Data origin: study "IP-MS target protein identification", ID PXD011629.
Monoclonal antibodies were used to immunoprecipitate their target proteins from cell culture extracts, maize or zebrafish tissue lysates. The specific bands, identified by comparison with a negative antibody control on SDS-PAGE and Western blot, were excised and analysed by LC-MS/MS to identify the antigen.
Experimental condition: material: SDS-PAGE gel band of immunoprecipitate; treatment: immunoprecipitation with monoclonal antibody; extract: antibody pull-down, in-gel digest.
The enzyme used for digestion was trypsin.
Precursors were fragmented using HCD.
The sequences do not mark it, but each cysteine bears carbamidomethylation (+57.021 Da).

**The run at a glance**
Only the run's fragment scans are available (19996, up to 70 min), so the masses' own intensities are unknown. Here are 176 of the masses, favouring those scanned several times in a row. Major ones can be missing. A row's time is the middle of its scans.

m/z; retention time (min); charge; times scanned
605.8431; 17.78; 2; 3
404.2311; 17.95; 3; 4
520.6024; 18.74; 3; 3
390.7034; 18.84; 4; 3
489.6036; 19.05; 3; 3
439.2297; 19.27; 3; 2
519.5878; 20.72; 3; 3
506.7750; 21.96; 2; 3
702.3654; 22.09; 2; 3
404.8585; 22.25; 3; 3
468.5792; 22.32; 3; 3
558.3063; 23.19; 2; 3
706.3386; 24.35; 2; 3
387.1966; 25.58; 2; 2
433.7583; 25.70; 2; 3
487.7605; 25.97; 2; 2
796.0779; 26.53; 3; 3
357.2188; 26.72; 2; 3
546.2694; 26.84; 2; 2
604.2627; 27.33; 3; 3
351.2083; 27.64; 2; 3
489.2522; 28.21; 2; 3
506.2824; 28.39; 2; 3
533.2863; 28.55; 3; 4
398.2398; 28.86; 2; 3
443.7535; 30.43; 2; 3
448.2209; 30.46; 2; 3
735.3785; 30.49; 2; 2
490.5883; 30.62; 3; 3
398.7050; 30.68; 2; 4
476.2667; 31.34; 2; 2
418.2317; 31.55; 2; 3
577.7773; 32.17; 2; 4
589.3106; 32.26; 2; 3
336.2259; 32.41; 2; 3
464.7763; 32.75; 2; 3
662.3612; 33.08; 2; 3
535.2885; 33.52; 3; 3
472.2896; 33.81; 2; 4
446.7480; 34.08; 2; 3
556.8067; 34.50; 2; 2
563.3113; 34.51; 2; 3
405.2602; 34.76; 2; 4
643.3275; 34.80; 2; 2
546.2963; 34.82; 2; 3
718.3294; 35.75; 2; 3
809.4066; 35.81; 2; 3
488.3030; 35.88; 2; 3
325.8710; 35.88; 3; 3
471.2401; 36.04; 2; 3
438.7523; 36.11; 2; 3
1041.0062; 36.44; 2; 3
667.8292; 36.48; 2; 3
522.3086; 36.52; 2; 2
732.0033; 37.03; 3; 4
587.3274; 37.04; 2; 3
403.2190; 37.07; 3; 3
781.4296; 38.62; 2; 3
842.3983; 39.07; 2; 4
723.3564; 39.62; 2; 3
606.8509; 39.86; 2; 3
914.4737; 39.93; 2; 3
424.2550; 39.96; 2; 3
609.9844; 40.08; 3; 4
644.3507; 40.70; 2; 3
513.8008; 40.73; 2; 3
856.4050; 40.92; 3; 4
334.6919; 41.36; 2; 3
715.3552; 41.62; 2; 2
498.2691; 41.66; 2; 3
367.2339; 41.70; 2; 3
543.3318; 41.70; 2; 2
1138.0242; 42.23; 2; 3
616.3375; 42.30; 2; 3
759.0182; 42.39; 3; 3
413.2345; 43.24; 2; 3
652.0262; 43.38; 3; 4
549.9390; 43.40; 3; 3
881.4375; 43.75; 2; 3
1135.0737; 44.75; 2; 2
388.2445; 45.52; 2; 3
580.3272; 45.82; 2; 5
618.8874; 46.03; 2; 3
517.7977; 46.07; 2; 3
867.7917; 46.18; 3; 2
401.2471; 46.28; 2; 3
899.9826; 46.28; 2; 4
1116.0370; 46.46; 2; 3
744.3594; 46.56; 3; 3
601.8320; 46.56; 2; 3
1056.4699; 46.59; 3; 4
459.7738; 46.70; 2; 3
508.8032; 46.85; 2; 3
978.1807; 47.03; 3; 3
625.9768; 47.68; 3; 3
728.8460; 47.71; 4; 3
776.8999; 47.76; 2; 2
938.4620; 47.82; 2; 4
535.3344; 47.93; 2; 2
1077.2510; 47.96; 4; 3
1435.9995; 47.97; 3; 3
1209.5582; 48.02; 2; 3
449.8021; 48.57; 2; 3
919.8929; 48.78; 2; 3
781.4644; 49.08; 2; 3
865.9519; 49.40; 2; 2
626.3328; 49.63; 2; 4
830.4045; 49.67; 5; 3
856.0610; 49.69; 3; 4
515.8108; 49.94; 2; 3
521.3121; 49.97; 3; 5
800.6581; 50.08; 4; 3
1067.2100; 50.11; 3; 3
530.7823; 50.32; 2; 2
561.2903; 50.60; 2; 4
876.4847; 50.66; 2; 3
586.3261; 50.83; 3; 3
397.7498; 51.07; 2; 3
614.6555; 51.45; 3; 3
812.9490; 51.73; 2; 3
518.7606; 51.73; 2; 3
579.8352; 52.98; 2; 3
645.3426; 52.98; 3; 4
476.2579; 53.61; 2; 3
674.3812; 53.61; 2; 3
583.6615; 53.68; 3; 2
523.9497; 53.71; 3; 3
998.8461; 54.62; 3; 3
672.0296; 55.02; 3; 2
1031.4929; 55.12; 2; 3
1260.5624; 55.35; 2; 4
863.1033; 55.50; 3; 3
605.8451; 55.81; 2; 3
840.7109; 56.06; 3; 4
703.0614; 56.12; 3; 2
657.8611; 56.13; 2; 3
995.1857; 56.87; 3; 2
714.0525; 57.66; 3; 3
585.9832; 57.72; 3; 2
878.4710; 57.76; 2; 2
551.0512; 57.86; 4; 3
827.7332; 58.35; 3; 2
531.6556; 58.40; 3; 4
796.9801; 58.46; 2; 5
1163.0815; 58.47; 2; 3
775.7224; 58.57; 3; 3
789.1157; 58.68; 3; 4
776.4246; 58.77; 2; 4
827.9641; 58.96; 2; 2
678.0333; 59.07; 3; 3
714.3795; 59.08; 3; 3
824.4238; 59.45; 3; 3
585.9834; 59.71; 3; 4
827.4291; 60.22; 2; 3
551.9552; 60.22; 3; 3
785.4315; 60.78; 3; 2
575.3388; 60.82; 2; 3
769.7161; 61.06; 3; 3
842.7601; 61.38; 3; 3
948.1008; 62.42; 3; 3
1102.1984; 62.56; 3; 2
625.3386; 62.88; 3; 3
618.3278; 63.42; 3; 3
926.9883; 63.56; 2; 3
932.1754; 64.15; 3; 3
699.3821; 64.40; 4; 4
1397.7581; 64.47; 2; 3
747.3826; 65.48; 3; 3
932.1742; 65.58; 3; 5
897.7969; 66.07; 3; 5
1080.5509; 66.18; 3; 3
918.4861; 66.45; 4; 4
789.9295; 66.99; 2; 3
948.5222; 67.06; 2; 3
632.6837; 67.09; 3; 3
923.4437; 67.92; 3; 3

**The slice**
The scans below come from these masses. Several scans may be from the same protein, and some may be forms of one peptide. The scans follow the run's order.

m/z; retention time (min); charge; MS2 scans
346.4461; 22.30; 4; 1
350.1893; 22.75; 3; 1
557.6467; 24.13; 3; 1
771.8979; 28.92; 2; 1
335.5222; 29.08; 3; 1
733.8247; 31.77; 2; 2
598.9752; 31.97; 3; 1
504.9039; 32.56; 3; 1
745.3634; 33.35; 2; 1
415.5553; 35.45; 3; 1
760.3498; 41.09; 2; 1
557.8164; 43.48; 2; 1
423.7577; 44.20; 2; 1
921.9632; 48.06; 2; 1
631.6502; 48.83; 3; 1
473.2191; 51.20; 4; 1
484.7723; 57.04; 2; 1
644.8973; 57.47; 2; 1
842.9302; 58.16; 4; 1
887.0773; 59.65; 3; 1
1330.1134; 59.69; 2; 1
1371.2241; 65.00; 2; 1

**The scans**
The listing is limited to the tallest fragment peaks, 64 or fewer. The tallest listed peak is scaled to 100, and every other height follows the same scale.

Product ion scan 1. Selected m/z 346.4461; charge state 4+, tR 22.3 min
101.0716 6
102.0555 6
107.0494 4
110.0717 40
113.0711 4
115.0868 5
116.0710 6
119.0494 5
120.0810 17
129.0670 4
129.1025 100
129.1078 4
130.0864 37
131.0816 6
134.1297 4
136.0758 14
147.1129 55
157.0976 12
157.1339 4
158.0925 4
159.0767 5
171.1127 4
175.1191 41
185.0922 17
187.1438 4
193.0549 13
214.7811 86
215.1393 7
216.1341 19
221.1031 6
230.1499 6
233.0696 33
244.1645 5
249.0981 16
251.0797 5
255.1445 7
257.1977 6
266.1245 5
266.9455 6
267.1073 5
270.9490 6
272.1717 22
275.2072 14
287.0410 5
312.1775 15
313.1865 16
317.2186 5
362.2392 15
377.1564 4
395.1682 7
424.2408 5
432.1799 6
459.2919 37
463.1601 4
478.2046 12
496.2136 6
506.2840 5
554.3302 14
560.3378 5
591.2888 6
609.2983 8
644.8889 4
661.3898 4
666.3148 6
Ranking:
1. IEHQTITTPSKK [99%]
Protein: Replication factor C subunit 3 (RFC3, P40938, Homo sapiens)
Identified fragments: 129.1025 -> y1-H2O+, 147.1129 -> y1+, 110.0717 -> H immonium, 130.0864 -> y1-NH3+, 459.2919 -> y4+, 313.1865 -> internal-PSK, 362.2392 -> y3+, 275.2072 -> y2+, 609.2983 -> b5+, 215.1393 -> a2+, 395.1682 -> internal-EHQ, 102.0555 -> E immonium, 496.2136 -> internal-EHQT, 230.1499 -> y4++, 101.0716 -> Q immonium, 257.1977 -> y2-H2O+, 591.2888 -> b5-H2O+, 560.3378 -> y5+, 377.1564 -> internal-EHQ-H2O, 661.3898 -> y6+

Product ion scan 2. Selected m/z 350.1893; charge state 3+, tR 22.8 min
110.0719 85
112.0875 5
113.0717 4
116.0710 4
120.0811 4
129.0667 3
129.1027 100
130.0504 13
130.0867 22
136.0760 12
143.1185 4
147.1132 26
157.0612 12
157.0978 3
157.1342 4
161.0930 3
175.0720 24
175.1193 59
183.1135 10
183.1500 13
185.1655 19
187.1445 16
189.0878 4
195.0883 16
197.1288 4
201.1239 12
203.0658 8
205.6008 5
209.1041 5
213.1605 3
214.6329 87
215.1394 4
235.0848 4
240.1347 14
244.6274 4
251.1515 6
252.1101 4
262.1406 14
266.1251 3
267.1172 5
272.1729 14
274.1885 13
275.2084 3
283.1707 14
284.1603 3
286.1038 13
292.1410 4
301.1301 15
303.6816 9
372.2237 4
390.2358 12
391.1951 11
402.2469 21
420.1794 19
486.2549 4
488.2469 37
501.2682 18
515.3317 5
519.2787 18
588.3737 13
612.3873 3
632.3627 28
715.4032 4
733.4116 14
Ranking:
1. LDSTLEKDK [98%]
Protein: Mitochondrial inner membrane m-AAA protease component AFG3L2 (AFG3L2, Q9Y4W6, Homo sapiens)
Identified fragments: 129.1027 -> y1-H2O+, 632.3627 -> y5+, 147.1132 -> y1+, 130.0867 -> y1-NH3+, 519.2787 -> y4+, 501.2682 -> y4-H2O+, 262.1406 -> y2+, 733.4116 -> y6+, 390.2358 -> y3+, 201.1239 -> a2+, 372.2237 -> y3-H2O+, 715.4032 -> y6-H2O+

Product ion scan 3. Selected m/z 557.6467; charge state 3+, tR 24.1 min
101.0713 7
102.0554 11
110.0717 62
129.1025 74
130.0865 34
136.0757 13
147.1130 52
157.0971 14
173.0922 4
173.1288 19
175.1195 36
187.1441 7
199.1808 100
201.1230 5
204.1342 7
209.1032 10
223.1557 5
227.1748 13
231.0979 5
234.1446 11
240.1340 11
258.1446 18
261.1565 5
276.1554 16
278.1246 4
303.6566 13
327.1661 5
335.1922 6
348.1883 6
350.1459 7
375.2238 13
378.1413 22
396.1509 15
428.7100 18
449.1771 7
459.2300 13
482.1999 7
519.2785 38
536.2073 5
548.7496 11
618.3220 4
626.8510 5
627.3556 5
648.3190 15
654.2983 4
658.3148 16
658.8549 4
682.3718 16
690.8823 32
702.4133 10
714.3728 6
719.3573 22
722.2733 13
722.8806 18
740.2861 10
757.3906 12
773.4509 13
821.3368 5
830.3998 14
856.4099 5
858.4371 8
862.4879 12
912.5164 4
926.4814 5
Ranking:
1. LIQTM[Oxidation]RPPAKPSTSK [99%]
Protein: ATP-dependent RNA helicase DHX8 (DHX8, Q14562, Homo sapiens)
Identified fragments: 199.1808 -> a2+, 129.1025 -> y1-H2O+, 147.1130 -> y1+, 519.2785 -> y5+, 130.0865 -> y1-NH3+, 690.8823 -> y13-CH4SO++, 722.8806 -> y13++, 227.1748 -> b2+, 234.1446 -> y2+, 101.0713 -> Q immonium, 335.1922 -> y3+, 714.3728 -> y13-NH3++, 627.3556 -> y12-CH4SO++ isotope, 626.8510 -> y12-CH4SO++, 912.5164 -> y9+, 658.8549 -> y12++

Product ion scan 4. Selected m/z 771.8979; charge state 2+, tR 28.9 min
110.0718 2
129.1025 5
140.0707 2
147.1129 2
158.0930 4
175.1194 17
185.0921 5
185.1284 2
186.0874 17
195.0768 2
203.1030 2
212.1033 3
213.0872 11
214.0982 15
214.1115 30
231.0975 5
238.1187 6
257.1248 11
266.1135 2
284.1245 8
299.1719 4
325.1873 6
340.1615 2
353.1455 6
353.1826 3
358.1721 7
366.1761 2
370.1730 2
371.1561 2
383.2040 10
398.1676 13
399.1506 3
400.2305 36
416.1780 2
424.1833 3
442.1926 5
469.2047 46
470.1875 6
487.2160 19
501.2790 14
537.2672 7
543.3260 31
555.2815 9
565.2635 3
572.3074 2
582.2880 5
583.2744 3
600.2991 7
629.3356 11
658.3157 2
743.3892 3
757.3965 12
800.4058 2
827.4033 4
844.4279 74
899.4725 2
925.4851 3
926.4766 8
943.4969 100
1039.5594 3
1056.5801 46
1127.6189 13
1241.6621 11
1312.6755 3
Ranking:
1. ETANAIVSQQTPQR [99%]
Protein: Replication factor C subunit 3 (RFC3, P40938, Homo sapiens)
Identified fragments: 943.4969 -> y8+, 844.4279 -> y7+, 469.2047 -> b5-H2O+, 1056.5801 -> y9+, 400.2305 -> y3+, 487.2160 -> b5+, 175.1194 -> y1+, 186.0874 -> internal-AN, 501.2790 -> y4+, 1127.6189 -> y10+, 398.1676 -> b4-H2O+, 757.3965 -> y6+, 257.1248 -> internal-QQ, 629.3356 -> y5+, 213.0872 -> b2-H2O+, 1241.6621 -> y11+, 383.2040 -> y3-NH3+, 284.1245 -> b3-H2O+, 926.4766 -> y8-NH3+, 358.1721 -> internal-QQT, 600.2991 -> b6+, 470.1875 -> b5-NH3+, 582.2880 -> b6-H2O+, 231.0975 -> b2+, 827.4033 -> y7-NH3+, 299.1719 -> internal-NAI, 158.0930 -> y1-NH3+, 399.1506 -> b4-NH3+, 1039.5594 -> y9-NH3+, 925.4851 -> y8-H2O+, 583.2744 -> b6-NH3+, 416.1780 -> b4+, 203.1030 -> a2+, 572.3074 -> a6+, 185.1284 -> internal-AI, 340.1615 -> internal-QQT-H2O

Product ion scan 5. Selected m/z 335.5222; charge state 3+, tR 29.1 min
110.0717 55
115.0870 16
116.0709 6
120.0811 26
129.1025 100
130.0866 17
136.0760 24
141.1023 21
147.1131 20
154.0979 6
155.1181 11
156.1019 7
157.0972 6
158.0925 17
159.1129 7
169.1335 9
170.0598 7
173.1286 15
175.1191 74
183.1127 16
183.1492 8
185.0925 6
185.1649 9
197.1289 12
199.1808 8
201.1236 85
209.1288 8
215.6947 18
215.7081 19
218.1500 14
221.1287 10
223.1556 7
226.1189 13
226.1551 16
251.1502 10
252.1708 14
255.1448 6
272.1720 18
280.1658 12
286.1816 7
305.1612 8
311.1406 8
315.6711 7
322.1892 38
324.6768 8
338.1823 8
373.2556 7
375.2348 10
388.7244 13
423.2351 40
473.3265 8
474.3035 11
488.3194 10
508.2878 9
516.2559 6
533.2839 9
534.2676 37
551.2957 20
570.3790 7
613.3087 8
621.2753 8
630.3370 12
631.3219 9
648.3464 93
Ranking:
1. DLKPQTFR [90%]
Identified fragments: 648.3464 -> y5+, 201.1236 -> a2+, 175.1191 -> y1+, 423.2351 -> y3+, 322.1892 -> y2+, 534.2676 -> y4-NH3+, 120.0811 -> F immonium, 551.2957 -> y4+, 158.0925 -> y1-NH3+, 226.1551 -> internal-KP, 226.1189 -> internal-PQ, 388.7244 -> y6++, 630.3370 -> y5-H2O+, 533.2839 -> y4-H2O+, 631.3219 -> y5-NH3+, 324.6768 -> y5++, 305.1612 -> y2-NH3+, 315.6711 -> y5-H2O++

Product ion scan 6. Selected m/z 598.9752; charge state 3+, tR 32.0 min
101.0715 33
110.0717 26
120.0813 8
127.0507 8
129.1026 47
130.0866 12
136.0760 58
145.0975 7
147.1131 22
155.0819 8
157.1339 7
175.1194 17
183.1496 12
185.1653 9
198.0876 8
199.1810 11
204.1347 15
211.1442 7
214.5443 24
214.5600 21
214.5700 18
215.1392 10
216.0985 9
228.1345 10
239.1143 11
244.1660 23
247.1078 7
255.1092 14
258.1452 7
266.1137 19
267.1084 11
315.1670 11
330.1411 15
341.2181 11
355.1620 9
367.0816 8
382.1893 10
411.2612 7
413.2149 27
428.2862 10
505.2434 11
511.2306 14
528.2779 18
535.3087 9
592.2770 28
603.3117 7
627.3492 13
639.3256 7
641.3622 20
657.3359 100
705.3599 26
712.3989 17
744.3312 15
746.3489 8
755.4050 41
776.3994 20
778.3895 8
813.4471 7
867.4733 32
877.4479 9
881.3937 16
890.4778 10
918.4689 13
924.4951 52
Ranking:
1. IIRDEQYTALSNM[Oxidation]PK [99%]
Protein: Leucyl-cystinyl aminopeptidase (LNPEP, Q9UIQ6, Homo sapiens)
Identified fragments: 136.0760 -> Y immonium, 129.1026 -> y1-H2O+, 755.4050 -> b6+, 101.0715 -> Q immonium, 592.2770 -> y5+, 705.3599 -> y6+, 244.1660 -> y2+, 147.1131 -> y1+, 641.3622 -> y6-CH4SO+, 776.3994 -> y7+, 528.2779 -> y5-CH4SO+, 712.3989 -> y7-CH4SO+, 918.4689 -> b7+, 627.3492 -> b5+, 130.0866 -> y1-NH3+, 315.1670 -> internal-LSN, 505.2434 -> y4+, 199.1810 -> a2+, 890.4778 -> a7+, 877.4479 -> y8+, 813.4471 -> y8-CH4SO+
Apparently also in the isolation window: GSQGPLPFHEK, 2+, precursor 598.81. Ions: 330.1411 -> b4+, 413.2149 -> y3+, 657.3359 -> y5+, 867.4733 -> y7+, 924.4951 -> y8+

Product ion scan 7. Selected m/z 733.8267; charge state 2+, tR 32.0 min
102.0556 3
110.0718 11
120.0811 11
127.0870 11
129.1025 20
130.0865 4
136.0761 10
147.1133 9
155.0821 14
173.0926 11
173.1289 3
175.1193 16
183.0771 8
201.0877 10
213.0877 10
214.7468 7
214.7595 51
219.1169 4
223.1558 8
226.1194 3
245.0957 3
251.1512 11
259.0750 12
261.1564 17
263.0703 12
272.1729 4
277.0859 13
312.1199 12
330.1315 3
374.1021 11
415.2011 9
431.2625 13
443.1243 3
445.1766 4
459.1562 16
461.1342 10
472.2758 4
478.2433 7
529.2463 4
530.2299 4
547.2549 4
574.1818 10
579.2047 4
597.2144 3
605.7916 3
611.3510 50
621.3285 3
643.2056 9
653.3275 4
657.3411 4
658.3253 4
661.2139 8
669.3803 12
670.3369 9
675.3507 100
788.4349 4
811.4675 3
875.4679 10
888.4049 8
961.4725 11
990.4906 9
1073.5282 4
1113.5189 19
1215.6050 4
Ranking:
1. EAEM[Oxidation]DSIPM[Oxidation]GLNK [99%]
Protein: ATP-dependent RNA helicase DHX8 (DHX8, Q14562, Homo sapiens)
Identified fragments: 675.3507 -> y6+, 611.3510 -> y6-CH4SO+, 129.1025 -> y1-H2O+, 261.1564 -> y2+, 459.1562 -> b4-H2O+, 431.2625 -> y4+, 312.1199 -> b3-H2O+, 173.0926 -> a2+, 574.1818 -> b5-H2O+, 201.0877 -> b2+, 875.4679 -> y8+, 990.4906 -> y9+, 415.2011 -> internal-IPM[Oxidation]G, 147.1133 -> y1+, 661.2139 -> b6-H2O+, 183.0771 -> b2-H2O+, 529.2463 -> internal-PM[Oxidation]GLN, 658.3253 -> y6-NH3+, 1073.5282 -> y10-CH4SO+, 130.0865 -> y1-NH3+, 788.4349 -> y7+, 102.0556 -> a1+, 811.4675 -> y8-CH4SO+, 330.1315 -> b3+

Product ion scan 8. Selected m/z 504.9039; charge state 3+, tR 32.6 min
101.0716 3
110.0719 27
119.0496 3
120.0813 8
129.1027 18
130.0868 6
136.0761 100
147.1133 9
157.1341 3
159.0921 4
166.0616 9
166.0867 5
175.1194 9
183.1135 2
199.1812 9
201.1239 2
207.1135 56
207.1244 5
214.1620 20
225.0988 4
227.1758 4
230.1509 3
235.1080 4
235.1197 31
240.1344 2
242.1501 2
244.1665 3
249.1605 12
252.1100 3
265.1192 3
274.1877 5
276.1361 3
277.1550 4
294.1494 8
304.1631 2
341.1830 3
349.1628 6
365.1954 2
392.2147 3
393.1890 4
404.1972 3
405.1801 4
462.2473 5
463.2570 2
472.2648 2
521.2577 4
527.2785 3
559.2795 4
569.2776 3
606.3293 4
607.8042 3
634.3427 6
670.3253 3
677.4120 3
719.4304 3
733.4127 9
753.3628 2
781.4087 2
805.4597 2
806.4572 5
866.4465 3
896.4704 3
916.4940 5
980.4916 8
Ranking:
1. AYPHNLM[Oxidation]TFQM[Oxidation]K [90%]
Protein: Translocating chain-associated membrane protein 1 (TRAM1, Q15629, Homo sapiens)
Identified fragments: 136.0761 -> Y immonium, 207.1135 -> a2+, 235.1197 -> internal-PH, 110.0719 -> H immonium, 129.1027 -> y1-H2O+, 147.1133 -> y1+, 120.0813 -> F immonium, 980.4916 -> y8-CH4SO+, 294.1494 -> y2+, 349.1628 -> internal-PHN, 130.0868 -> y1-NH3+, 207.1244 -> internal-PH-CO, 462.2473 -> internal-PHNL, 606.3293 -> y5-CH4SO+, 235.1080 -> b2+, 405.1801 -> y3-NH3+, 866.4465 -> y7-CH4SO+, 569.2776 -> y4+, 670.3253 -> y5+, 252.1100 -> internal-HN, 404.1972 -> y3-H2O+, 101.0716 -> Q immonium, 230.1509 -> y2-CH4SO+, 276.1361 -> y2-H2O+, 304.1631 -> a3+, 753.3628 -> y6-CH4SO+, 365.1954 -> internal-HNL

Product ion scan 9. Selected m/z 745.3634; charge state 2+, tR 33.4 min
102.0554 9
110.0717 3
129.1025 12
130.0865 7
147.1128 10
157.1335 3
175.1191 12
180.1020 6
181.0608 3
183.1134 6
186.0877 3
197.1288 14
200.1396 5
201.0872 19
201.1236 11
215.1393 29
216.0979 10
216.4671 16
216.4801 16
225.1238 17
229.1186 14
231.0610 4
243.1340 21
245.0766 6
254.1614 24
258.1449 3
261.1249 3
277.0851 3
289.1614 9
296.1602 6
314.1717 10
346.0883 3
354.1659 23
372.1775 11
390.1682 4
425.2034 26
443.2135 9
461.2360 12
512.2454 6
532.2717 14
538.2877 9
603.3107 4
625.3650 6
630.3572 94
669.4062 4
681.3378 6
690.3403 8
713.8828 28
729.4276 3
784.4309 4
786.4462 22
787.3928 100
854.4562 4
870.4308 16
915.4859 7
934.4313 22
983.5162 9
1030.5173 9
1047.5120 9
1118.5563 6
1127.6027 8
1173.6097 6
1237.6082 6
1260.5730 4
Ranking:
1. ELEALM[Oxidation]PSAAGQEK [99%]
Protein: ATP-dependent RNA helicase DHX8 (DHX8, Q14562, Homo sapiens)
Identified fragments: 787.3928 -> y8+, 215.1393 -> a2+, 425.2034 -> b4-H2O+, 354.1659 -> b3-H2O+, 934.4313 -> y9+, 243.1340 -> b2+, 201.0872 -> internal-EA, 225.1238 -> b2-H2O+, 870.4308 -> y9-CH4SO+, 532.2717 -> y5+, 129.1025 -> y1-H2O+, 461.2360 -> y4+, 372.1775 -> b3+, 314.1717 -> internal-LEA, 147.1128 -> y1+, 983.5162 -> y10-CH4SO+, 443.2135 -> b4+, 538.2877 -> b5-H2O+, 102.0554 -> a1+, 1047.5120 -> y10+, 690.3403 -> y7+, 130.0865 -> y1-NH3+, 512.2454 -> internal-PSAAGQ, 1118.5563 -> y11+, 296.1602 -> internal-LEA-H2O, 603.3107 -> y6+, 258.1449 -> y2-H2O+, 261.1249 -> internal-LM[Oxidation], 186.0877 -> internal-GQ
Apparently also in the isolation window: LDDDDEGVPSSALR, 2+, precursor 744.84. Ions: 175.1191 -> y1+, 229.1186 -> b2+, 630.3572 -> y6+, 729.4276 -> y7+, 786.4462 -> y8+, 915.4859 -> y9+, 1030.5173 -> y10+, 1260.5730 -> y12+

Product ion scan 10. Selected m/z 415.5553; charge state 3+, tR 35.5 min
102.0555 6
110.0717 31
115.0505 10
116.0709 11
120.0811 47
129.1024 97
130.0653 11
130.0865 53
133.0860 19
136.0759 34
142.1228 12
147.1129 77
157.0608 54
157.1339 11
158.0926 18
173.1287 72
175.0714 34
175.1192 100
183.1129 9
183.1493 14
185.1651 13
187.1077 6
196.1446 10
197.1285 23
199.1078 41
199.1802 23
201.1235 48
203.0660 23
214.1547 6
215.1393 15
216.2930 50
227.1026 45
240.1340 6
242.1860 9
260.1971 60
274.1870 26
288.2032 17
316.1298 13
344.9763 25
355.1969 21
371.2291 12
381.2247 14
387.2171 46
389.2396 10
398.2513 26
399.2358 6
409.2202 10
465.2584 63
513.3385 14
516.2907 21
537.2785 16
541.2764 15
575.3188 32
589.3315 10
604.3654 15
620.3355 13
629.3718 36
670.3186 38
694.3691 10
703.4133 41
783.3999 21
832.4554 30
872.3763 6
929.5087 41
Ranking:
1. ISDPEKWEIK [99%]
Protein: ATP-dependent RNA helicase DHX8 (DHX8, Q14562, Homo sapiens)
Identified fragments: 129.1024 -> y1-H2O+, 147.1129 -> y1+, 173.1287 -> a2+, 465.2584 -> y7++, 260.1971 -> y2+, 130.0865 -> y1-NH3+, 201.1235 -> b2+, 929.5087 -> y7+, 703.4133 -> y5+, 670.3186 -> internal-PEKWE, 575.3188 -> y4+, 832.4554 -> y6+, 783.3999 -> internal-PEKWEI, 355.1969 -> internal-PEK, 541.2764 -> internal-PEKW, 371.2291 -> y3-H2O+, 389.2396 -> y3+, 242.1860 -> y2-H2O+, 183.1129 -> b2-H2O+, 102.0555 -> E immonium

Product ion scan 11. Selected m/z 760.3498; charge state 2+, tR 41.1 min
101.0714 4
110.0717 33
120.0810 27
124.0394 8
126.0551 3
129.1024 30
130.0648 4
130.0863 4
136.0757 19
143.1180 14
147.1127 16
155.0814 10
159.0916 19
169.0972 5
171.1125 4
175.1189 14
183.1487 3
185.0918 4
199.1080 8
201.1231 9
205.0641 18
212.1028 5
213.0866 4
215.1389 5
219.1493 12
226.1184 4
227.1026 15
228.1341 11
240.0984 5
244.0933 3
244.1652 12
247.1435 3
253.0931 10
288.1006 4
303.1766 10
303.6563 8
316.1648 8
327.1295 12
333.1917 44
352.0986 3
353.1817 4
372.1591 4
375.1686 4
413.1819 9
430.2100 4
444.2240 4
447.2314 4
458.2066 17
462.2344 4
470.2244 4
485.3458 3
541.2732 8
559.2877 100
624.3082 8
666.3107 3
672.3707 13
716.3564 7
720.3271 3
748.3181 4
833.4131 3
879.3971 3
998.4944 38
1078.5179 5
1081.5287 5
Ranking:
1. GIGM[Oxidation]M[Oxidation]PNDIPEWK [99%]
Protein: ATP-dependent RNA helicase DHX8 (DHX8, Q14562, Homo sapiens)
Identified fragments: 559.2877 -> y4+, 333.1917 -> y2+, 998.4944 -> y8+, 129.1024 -> y1-H2O+, 159.0916 -> W immonium, 205.0641 -> internal-GM[Oxidation], 458.2066 -> b5-CH4SO+, 147.1127 -> y1+, 227.1026 -> internal-PE, 143.1180 -> a2+, 672.3707 -> y5+, 327.1295 -> internal-PND, 228.1341 -> b3+, 413.1819 -> internal-PEW, 316.1648 -> y2-NH3+, 541.2732 -> y4-H2O+, 199.1080 -> internal-PE-CO, 212.1028 -> internal-PN, 1081.5287 -> y9-CH4SO+, 130.0863 -> y1-NH3+, 171.1125 -> b2+, 462.2344 -> y3+, 444.2240 -> y3-H2O+, 375.1686 -> b4+, 352.0986 -> internal-GM[Oxidation]M[Oxidation], 666.3107 -> internal-PNDIPE

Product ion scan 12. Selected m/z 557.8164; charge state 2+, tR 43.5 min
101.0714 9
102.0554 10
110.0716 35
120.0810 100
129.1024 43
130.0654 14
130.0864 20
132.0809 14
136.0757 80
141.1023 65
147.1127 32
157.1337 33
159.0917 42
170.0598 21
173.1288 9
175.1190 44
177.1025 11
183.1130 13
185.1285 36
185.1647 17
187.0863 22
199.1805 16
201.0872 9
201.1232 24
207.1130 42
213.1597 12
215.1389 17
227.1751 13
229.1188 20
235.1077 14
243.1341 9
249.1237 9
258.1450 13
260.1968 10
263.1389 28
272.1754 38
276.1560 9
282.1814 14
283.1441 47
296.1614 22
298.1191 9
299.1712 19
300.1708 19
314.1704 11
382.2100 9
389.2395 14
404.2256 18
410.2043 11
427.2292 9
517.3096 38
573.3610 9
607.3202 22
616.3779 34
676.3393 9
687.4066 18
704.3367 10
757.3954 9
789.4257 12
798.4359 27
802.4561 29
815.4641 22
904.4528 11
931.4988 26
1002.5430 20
Ranking:
1. LWQNALLEK [95%]
Protein: Protein Aster-A (GRAMD1A, Q96CP6, Homo sapiens) (or a close relative)
Identified fragments: 129.1024 -> y1-H2O+, 159.0917 -> W immonium, 272.1754 -> a2+, 147.1127 -> y1+, 798.4359 -> y7-NH3+, 815.4641 -> y7+, 130.0864 -> y1-NH3+, 300.1708 -> b2+, 687.4066 -> y6+, 389.2395 -> y3+, 258.1450 -> y2-H2O+, 102.0554 -> E immonium, 101.0714 -> Q immonium, 573.3610 -> y5+, 276.1560 -> y2+

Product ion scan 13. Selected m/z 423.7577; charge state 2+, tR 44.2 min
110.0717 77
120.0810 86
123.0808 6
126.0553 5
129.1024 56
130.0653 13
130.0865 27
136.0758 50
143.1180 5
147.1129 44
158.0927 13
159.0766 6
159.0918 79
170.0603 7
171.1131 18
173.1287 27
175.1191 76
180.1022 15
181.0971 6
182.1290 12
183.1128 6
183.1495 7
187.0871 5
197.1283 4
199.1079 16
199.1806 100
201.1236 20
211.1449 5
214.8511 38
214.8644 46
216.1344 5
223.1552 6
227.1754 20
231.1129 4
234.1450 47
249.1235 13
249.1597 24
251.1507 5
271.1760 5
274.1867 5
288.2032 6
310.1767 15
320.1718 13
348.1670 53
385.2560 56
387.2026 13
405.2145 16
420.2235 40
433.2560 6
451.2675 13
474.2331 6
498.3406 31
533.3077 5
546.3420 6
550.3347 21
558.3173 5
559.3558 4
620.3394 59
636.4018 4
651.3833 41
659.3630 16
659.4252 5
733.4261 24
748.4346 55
Ranking:
1. IISLWSK [99%]
Protein: GRAM domain-containing protein 2B (GRAMD2B, Q96HH9, Homo sapiens)
Identified fragments: 199.1806 -> a2+, 159.0918 -> W immonium, 620.3394 -> y5+, 129.1024 -> y1-H2O+, 234.1450 -> y2+, 147.1129 -> y1+, 420.2235 -> y3+, 130.0865 -> y1-NH3+, 733.4261 -> y6+, 227.1754 -> b2+, 387.2026 -> internal-SLW, 474.2331 -> internal-SLWS, 216.1344 -> y2-H2O+, 533.3077 -> y4+

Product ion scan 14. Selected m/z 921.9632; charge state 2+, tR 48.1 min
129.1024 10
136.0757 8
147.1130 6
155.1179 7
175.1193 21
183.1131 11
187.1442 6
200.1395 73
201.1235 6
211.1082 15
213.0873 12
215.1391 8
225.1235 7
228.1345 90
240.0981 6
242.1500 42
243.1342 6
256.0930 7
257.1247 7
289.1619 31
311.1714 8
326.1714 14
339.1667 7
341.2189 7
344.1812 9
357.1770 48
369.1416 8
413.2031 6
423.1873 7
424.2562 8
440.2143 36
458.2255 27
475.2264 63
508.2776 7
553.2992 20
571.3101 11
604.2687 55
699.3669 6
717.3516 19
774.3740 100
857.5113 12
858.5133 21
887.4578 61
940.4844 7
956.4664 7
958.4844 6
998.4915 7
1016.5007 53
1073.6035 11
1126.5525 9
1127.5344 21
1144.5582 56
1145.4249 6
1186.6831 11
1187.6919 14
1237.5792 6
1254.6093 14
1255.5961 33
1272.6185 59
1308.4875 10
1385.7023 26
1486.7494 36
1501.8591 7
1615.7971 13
Ranking:
1. NLETLQQELGIEGENR [99%]
Protein: Mitochondrial inner membrane m-AAA protease component AFG3L2 (AFG3L2, Q9Y4W6, Homo sapiens)
Identified fragments: 774.3740 -> y7+, 228.1345 -> b2+, 200.1395 -> a2+, 475.2264 -> y4+, 887.4578 -> y8+, 1272.6185 -> y11+, 1144.5582 -> y10+, 604.2687 -> y5+, 1016.5007 -> y9+, 357.1770 -> b3+, 242.1500 -> internal-LQ, 440.2143 -> b4-H2O+, 1486.7494 -> y13+, 1255.5961 -> y11-NH3+, 289.1619 -> y2+, 458.2255 -> b4+, 1385.7023 -> y12+, 175.1193 -> y1+, 1127.5344 -> y10-NH3+, 553.2992 -> b5-H2O+, 717.3516 -> y6+, 211.1082 -> b2-NH3+, 1254.6093 -> y11-H2O+, 326.1714 -> internal-LET-H2O, 1615.7971 -> y14+, 571.3101 -> b5+, 344.1812 -> internal-LET, 215.1391 -> internal-TL, 225.1235 -> internal-LE-H2O, 998.4915 -> y9-H2O+, 956.4664 -> b8+, 257.1247 -> internal-QQ, 339.1667 -> b3-H2O+, 187.1442 -> internal-TL-CO, 699.3669 -> b6+, 243.1342 -> internal-LE

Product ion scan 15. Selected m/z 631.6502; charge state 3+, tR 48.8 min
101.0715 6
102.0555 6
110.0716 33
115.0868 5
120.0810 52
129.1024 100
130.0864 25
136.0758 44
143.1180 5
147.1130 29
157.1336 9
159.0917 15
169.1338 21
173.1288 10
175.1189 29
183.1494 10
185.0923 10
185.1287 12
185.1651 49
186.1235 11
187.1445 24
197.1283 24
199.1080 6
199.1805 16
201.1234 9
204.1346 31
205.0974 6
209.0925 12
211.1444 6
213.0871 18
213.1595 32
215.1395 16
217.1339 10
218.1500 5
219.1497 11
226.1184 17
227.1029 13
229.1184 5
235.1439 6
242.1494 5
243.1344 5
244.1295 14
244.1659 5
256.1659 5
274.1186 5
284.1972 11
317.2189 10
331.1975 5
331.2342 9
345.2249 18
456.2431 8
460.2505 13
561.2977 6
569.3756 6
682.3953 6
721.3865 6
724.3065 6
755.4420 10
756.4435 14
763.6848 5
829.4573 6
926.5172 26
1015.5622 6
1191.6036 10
Ranking:
1. KDPDINM[Oxidation]HPFFFALGK [90%]
Protein: Acyl-CoA (8-3)-desaturase (FADS1, O60427, Homo sapiens)
Identified fragments: 129.1024 -> y1-H2O+, 120.0810 -> F immonium, 110.0716 -> H immonium, 204.1346 -> y2+, 147.1130 -> y1+, 926.5172 -> y8+, 130.0864 -> y1-NH3+, 226.1184 -> b2-H2O+, 244.1295 -> b2+, 227.1029 -> b2-NH3+, 186.1235 -> y2-H2O+, 317.2189 -> y3+, 682.3953 -> y6+, 829.4573 -> y7+, 724.3065 -> internal-PDINM[Oxidation]H, 242.1494 -> internal-ALG

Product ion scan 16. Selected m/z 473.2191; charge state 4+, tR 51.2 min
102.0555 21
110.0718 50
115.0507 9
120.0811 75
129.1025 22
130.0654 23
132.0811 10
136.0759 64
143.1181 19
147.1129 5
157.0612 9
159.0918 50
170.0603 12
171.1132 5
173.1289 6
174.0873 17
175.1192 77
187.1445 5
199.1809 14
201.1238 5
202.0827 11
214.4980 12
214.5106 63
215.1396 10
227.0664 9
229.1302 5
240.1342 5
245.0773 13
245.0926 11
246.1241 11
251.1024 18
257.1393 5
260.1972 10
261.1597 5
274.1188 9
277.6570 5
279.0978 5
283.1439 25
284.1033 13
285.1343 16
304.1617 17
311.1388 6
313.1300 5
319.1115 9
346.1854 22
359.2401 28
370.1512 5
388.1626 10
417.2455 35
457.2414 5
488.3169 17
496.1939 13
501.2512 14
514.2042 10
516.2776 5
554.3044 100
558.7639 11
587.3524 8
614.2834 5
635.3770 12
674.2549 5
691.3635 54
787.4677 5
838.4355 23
Ranking:
1. NSWSGIEDYFHHLER [99%]
Protein: Protein Aster-A (GRAMD1A, Q96CP6, Homo sapiens)
Identified fragments: 554.3044 -> y4+, 175.1192 -> y1+, 120.0811 -> F immonium, 136.0759 -> Y immonium, 691.3635 -> y5+, 110.0718 -> H immonium, 159.0918 -> W immonium, 417.2455 -> y3+, 283.1439 -> internal-YF-CO, 838.4355 -> y6+, 346.1854 -> y5++, 102.0555 -> E immonium, 143.1181 -> internal-GI-CO, 251.1024 -> internal-DY-CO, 304.1617 -> y2+, 174.0873 -> a2+, 285.1343 -> internal-FH, 501.2512 -> y7++, 245.0773 -> internal-ED, 246.1241 -> internal-SW-CO, 558.7639 -> y8++, 202.0827 -> b2+, 388.1626 -> b3+, 514.2042 -> b5-H2O+, 227.0664 -> internal-ED-H2O, 274.1188 -> internal-SW, 311.1388 -> internal-YF, 171.1132 -> internal-GI, 257.1393 -> internal-FH-CO, 277.6570 -> y4++, 614.2834 -> y9-H2O++, 279.0978 -> internal-DY, 370.1512 -> b3-H2O+

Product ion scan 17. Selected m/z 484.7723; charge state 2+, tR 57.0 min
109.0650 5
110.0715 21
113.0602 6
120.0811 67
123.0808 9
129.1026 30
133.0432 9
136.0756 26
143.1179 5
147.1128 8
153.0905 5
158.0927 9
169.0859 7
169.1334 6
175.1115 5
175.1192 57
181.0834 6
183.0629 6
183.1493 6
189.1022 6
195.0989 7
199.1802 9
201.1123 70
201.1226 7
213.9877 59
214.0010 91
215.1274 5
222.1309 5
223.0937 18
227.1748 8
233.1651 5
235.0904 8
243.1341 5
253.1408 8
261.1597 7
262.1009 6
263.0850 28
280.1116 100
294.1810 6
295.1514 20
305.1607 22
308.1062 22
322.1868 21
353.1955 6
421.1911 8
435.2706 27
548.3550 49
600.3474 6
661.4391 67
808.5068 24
Ranking:
1. CFLLIFR [99%]
Protein: Protein Aster-A (GRAMD1A, Q96CP6, Homo sapiens)
Identified fragments: 280.1116 -> a2+, 661.4391 -> y5+, 120.0811 -> F immonium, 175.1192 -> y1+, 548.3550 -> y4+, 435.2706 -> y3+, 808.5068 -> y6+, 308.1062 -> b2+, 305.1607 -> y2-NH3+, 322.1868 -> y2+, 158.0927 -> y1-NH3+, 199.1802 -> internal-LL-CO, 133.0432 -> a1+, 421.1911 -> b3+, 227.1748 -> internal-LL, 261.1597 -> internal-FL, 233.1651 -> internal-FL-CO

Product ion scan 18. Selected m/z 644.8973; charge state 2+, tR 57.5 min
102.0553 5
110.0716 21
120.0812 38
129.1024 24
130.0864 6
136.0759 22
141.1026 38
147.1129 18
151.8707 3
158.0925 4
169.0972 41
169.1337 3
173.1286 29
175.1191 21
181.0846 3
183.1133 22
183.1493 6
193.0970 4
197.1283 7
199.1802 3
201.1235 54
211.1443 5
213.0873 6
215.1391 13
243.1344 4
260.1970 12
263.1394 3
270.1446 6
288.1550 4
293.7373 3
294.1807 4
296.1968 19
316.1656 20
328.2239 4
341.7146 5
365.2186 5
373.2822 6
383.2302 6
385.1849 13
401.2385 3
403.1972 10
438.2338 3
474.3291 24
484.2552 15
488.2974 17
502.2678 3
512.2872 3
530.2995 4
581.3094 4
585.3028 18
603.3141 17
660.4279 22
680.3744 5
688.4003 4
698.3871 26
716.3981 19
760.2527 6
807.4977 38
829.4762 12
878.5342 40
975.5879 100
Ranking:
1. ISIPAFSVTLIK [99%]
Protein: GRAM domain-containing protein 2B (GRAMD2B, Q96HH9, Homo sapiens)
Identified fragments: 975.5879 -> y9+, 201.1235 -> b2+, 169.0972 -> internal-PA, 878.5342 -> y8+, 141.1026 -> internal-PA-CO, 807.4977 -> y7+, 120.0812 -> F immonium, 173.1286 -> a2+, 698.3871 -> b7-H2O+, 474.3291 -> y4+, 129.1024 -> y1-H2O+, 183.1133 -> b2-H2O+, 660.4279 -> y6+, 316.1656 -> internal-PAF, 296.1968 -> b3-H2O+, 716.3981 -> b7+, 147.1129 -> y1+, 603.3141 -> internal-PAFSVT, 488.2974 -> y9++, 215.1391 -> internal-TL, 260.1970 -> y2+, 403.1972 -> internal-PAFS, 197.1283 -> internal-TL-H2O, 130.0864 -> y1-NH3+, 183.1493 -> internal-IP-CO, 270.1446 -> internal-SVT-H2O, 373.2822 -> y3+, 211.1443 -> internal-IP, 288.1550 -> internal-SVT, 688.4003 -> a7+, 328.2239 -> internal-TLI, 401.2385 -> internal-SVTL, 502.2678 -> internal-PAFSV

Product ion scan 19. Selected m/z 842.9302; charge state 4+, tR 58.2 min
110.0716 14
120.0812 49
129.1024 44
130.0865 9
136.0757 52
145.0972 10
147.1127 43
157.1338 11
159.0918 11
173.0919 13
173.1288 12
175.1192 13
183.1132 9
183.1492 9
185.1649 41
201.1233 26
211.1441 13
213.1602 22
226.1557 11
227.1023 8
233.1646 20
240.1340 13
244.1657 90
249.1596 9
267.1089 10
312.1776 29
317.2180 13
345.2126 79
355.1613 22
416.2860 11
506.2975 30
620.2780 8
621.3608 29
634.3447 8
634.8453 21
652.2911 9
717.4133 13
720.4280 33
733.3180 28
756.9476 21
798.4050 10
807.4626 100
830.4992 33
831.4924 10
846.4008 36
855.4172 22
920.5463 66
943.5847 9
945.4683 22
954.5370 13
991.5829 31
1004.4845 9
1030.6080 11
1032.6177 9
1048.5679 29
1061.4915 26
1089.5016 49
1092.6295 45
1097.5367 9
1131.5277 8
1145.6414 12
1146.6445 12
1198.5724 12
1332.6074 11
Ranking:
1. M[Oxidation]KDNDLLVSELYRDPAEDGVTALSVYLTPK [90%]
Protein: SH3KBP1-binding protein 1 (SHKBP1, Q8TBC3, Homo sapiens)
Identified fragments: 807.4626 -> y7+, 244.1657 -> y2+, 345.2126 -> y3+, 920.5463 -> y8+, 136.0757 -> Y immonium, 1089.5016 -> b19++, 1092.6295 -> y10+, 129.1024 -> y1-H2O+, 147.1127 -> y1+, 846.4008 -> b7+, 720.4280 -> y6+, 991.5829 -> y9+, 621.3608 -> y5+, 733.3180 -> b6+, 201.1233 -> internal-VT, 945.4683 -> b8+, 173.0919 -> internal-TA, 173.1288 -> internal-VT-CO, 226.1557 -> y2-H2O+, 145.0972 -> internal-TA-CO, 130.0865 -> y1-NH3+, 183.1132 -> internal-VT-H2O
Apparently also in the isolation window: LVLEHSKDDDNLDSLLDSVVGLK, 3+, precursor 842.11. Ions: 213.1602 -> b2+, 317.2180 -> y3+, 416.2860 -> y4+, 717.4133 -> y7+, 830.4992 -> y8+, 943.5847 -> y9+, 1030.6080 -> y10+, 1145.6414 -> y11+

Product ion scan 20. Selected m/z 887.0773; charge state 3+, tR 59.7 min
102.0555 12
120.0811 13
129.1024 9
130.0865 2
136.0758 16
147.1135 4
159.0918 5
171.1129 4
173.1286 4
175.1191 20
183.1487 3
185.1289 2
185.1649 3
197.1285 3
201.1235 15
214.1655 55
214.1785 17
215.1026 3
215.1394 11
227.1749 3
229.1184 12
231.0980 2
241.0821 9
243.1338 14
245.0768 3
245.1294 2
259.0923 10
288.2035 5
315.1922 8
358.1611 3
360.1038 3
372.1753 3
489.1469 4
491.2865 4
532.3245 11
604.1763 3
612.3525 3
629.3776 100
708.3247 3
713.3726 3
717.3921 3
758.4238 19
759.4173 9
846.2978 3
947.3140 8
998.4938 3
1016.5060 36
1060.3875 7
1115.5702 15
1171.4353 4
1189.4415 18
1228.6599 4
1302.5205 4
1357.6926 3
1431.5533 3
Ranking:
1. VDDEEDEDLEIELVEEEPPFLR [99%]
Protein: ATP-dependent RNA helicase DHX8 (DHX8, Q14562, Homo sapiens)
Identified fragments: 629.3776 -> y5+, 1016.5060 -> y8+, 175.1191 -> y1+, 758.4238 -> y6+, 1189.4415 -> b10+, 1115.5702 -> y9+, 201.1235 -> internal-DL-CO, 243.1338 -> internal-LE, 120.0811 -> F immonium, 229.1184 -> internal-DL, 102.0555 -> E immonium, 215.1394 -> internal-LE-CO, 532.3245 -> y4+, 259.0923 -> internal-EE, 241.0821 -> internal-EE-H2O, 947.3140 -> b8+, 315.1922 -> y5++, 1060.3875 -> b9+, 288.2035 -> y2+, 1302.5205 -> b11+, 1171.4353 -> b10-H2O+, 489.1469 -> internal-DDEE, 1228.6599 -> y10+, 245.0768 -> internal-DE, 1431.5533 -> b12+, 215.1026 -> b2+, 612.3525 -> y5-NH3+, 998.4938 -> y8-H2O+, 358.1611 -> internal-EDL, 372.1753 -> internal-EIE, 360.1038 -> internal-DDE, 1357.6926 -> y11+, 231.0980 -> internal-EE-CO, 245.1294 -> internal-PF

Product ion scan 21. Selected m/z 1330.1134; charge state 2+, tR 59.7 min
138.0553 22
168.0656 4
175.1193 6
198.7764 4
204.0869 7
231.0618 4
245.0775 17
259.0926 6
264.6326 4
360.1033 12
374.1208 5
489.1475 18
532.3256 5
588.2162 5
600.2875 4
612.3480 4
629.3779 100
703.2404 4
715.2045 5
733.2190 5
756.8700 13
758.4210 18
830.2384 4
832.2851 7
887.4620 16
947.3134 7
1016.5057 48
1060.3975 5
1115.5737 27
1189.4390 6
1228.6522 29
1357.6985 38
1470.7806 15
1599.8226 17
Same neutral mass as scan 20, at another charge and at about the same time. The peaks in common include scan 20's y1+, y4+, y5+, y6+, y8+, y9+, y10+ and y11+.
Ranking:
1. VDDEEDEDLEIELVEEEPPFLR [99%]
Protein: ATP-dependent RNA helicase DHX8 (DHX8, Q14562, Homo sapiens)
Identified fragments: 629.3779 -> y5+, 1016.5057 -> y8+, 1357.6985 -> y11+, 1228.6522 -> y10+, 1115.5737 -> y9+, 758.4210 -> y6+, 489.1475 -> internal-DDEE, 245.0775 -> internal-DE, 1599.8226 -> y13+, 887.4620 -> y7+, 1470.7806 -> y12+, 360.1033 -> internal-DDE, 947.3134 -> b8+, 832.2851 -> b7+, 1189.4390 -> b10+, 175.1193 -> y1+, 259.0926 -> internal-EE, 532.3256 -> y4+, 588.2162 -> b5+, 374.1208 -> internal-DEE, 1060.3975 -> b9+, 703.2404 -> b6+, 612.3480 -> y5-NH3+, 231.0618 -> internal-DD

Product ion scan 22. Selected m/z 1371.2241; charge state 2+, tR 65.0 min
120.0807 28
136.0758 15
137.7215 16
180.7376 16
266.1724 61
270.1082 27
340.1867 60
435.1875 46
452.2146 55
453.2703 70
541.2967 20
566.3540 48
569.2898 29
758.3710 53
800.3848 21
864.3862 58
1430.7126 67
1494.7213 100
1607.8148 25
Ranking:
1. SLGPDVPELIILPVYSALPSEM[Oxidation]QTR [60%]
Protein: ATP-dependent RNA helicase DHX8 (DHX8, Q14562, Homo sapiens), if the peptide is right
Identified fragments: 1494.7213 -> y13+, 453.2703 -> internal-PELI, 340.1867 -> internal-PEL, 864.3862 -> y7+, 452.2146 -> b5-H2O+, 566.3540 -> internal-PELII, 569.2898 -> b6+, 270.1082 -> internal-GPD, 1607.8148 -> y14+, 800.3848 -> y7-CH4SO+, 541.2967 -> a6+, 136.0758 -> Y immonium

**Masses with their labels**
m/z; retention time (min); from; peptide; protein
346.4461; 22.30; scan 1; IEHQTITTPSKK; RFC3
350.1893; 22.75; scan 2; LDSTLEKDK; AFG3L2
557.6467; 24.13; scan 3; LIQTM[Oxidation]RPPAKPSTSK; DHX8
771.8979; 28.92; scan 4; ETANAIVSQQTPQR; RFC3
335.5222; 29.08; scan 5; DLKPQTFR; -
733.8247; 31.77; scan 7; EAEM[Oxidation]DSIPM[Oxidation]GLNK; DHX8
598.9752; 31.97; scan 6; IIRDEQYTALSNM[Oxidation]PK; LNPEP
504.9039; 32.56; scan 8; AYPHNLM[Oxidation]TFQM[Oxidation]K; TRAM1
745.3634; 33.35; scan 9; ELEALM[Oxidation]PSAAGQEK; DHX8
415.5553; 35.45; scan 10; ISDPEKWEIK; DHX8
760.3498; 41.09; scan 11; GIGM[Oxidation]M[Oxidation]PNDIPEWK; DHX8
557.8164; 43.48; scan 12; LWQNALLEK; GRAMD1A (or a close relative)
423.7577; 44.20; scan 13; IISLWSK; GRAMD2B
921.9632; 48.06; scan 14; NLETLQQELGIEGENR; AFG3L2
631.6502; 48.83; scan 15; KDPDINM[Oxidation]HPFFFALGK; FADS1
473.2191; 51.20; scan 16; NSWSGIEDYFHHLER; GRAMD1A
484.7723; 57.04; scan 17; CFLLIFR; GRAMD1A
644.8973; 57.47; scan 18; ISIPAFSVTLIK; GRAMD2B
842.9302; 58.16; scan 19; M[Oxidation]KDNDLLVSELYRDPAEDGVTALSVYLTPK; SHKBP1
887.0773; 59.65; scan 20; VDDEEDEDLEIELVEEEPPFLR; DHX8
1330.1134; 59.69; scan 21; VDDEEDEDLEIELVEEEPPFLR; DHX8
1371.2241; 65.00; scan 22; SLGPDVPELIILPVYSALPSEM[Oxidation]QTR (uncertain); DHX8, if the peptide is right

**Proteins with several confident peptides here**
- Scans 1 and 4: 2 peptides of Replication factor C subunit 3 (RFC3, P40938, Homo sapiens). These scans cover residues 69-80 and 257-270 of its 356 residues.
- Scans 2 and 14: 2 peptides of Mitochondrial inner membrane m-AAA protease component AFG3L2 (AFG3L2, Q9Y4W6, Homo sapiens). These scans cover residues 225-240 and 496-504 of its 797 residues.
- Scans 3, 7, 9, 10, 11, 20 and 21: 6 peptides of ATP-dependent RNA helicase DHX8 (DHX8, Q14562, Homo sapiens). These scans cover residues 88-102, 148-161, 394-403, 429-450, 495-507 and 527-539 of its 1220 residues. Scan 22 may belong here too.
- Scans 12, 16 and 17: 3 peptides of Protein Aster-A (GRAMD1A, Q96CP6, Homo sapiens). These scans cover residues 187-202 and 514-528 of its 724 residues. 1 of the peptides could also come from a close relative.
- Scans 13 and 18: 2 peptides of GRAM domain-containing protein 2B (GRAMD2B, Q96HH9, Homo sapiens). These scans cover residues 64-70 and 163-174 of its 432 residues.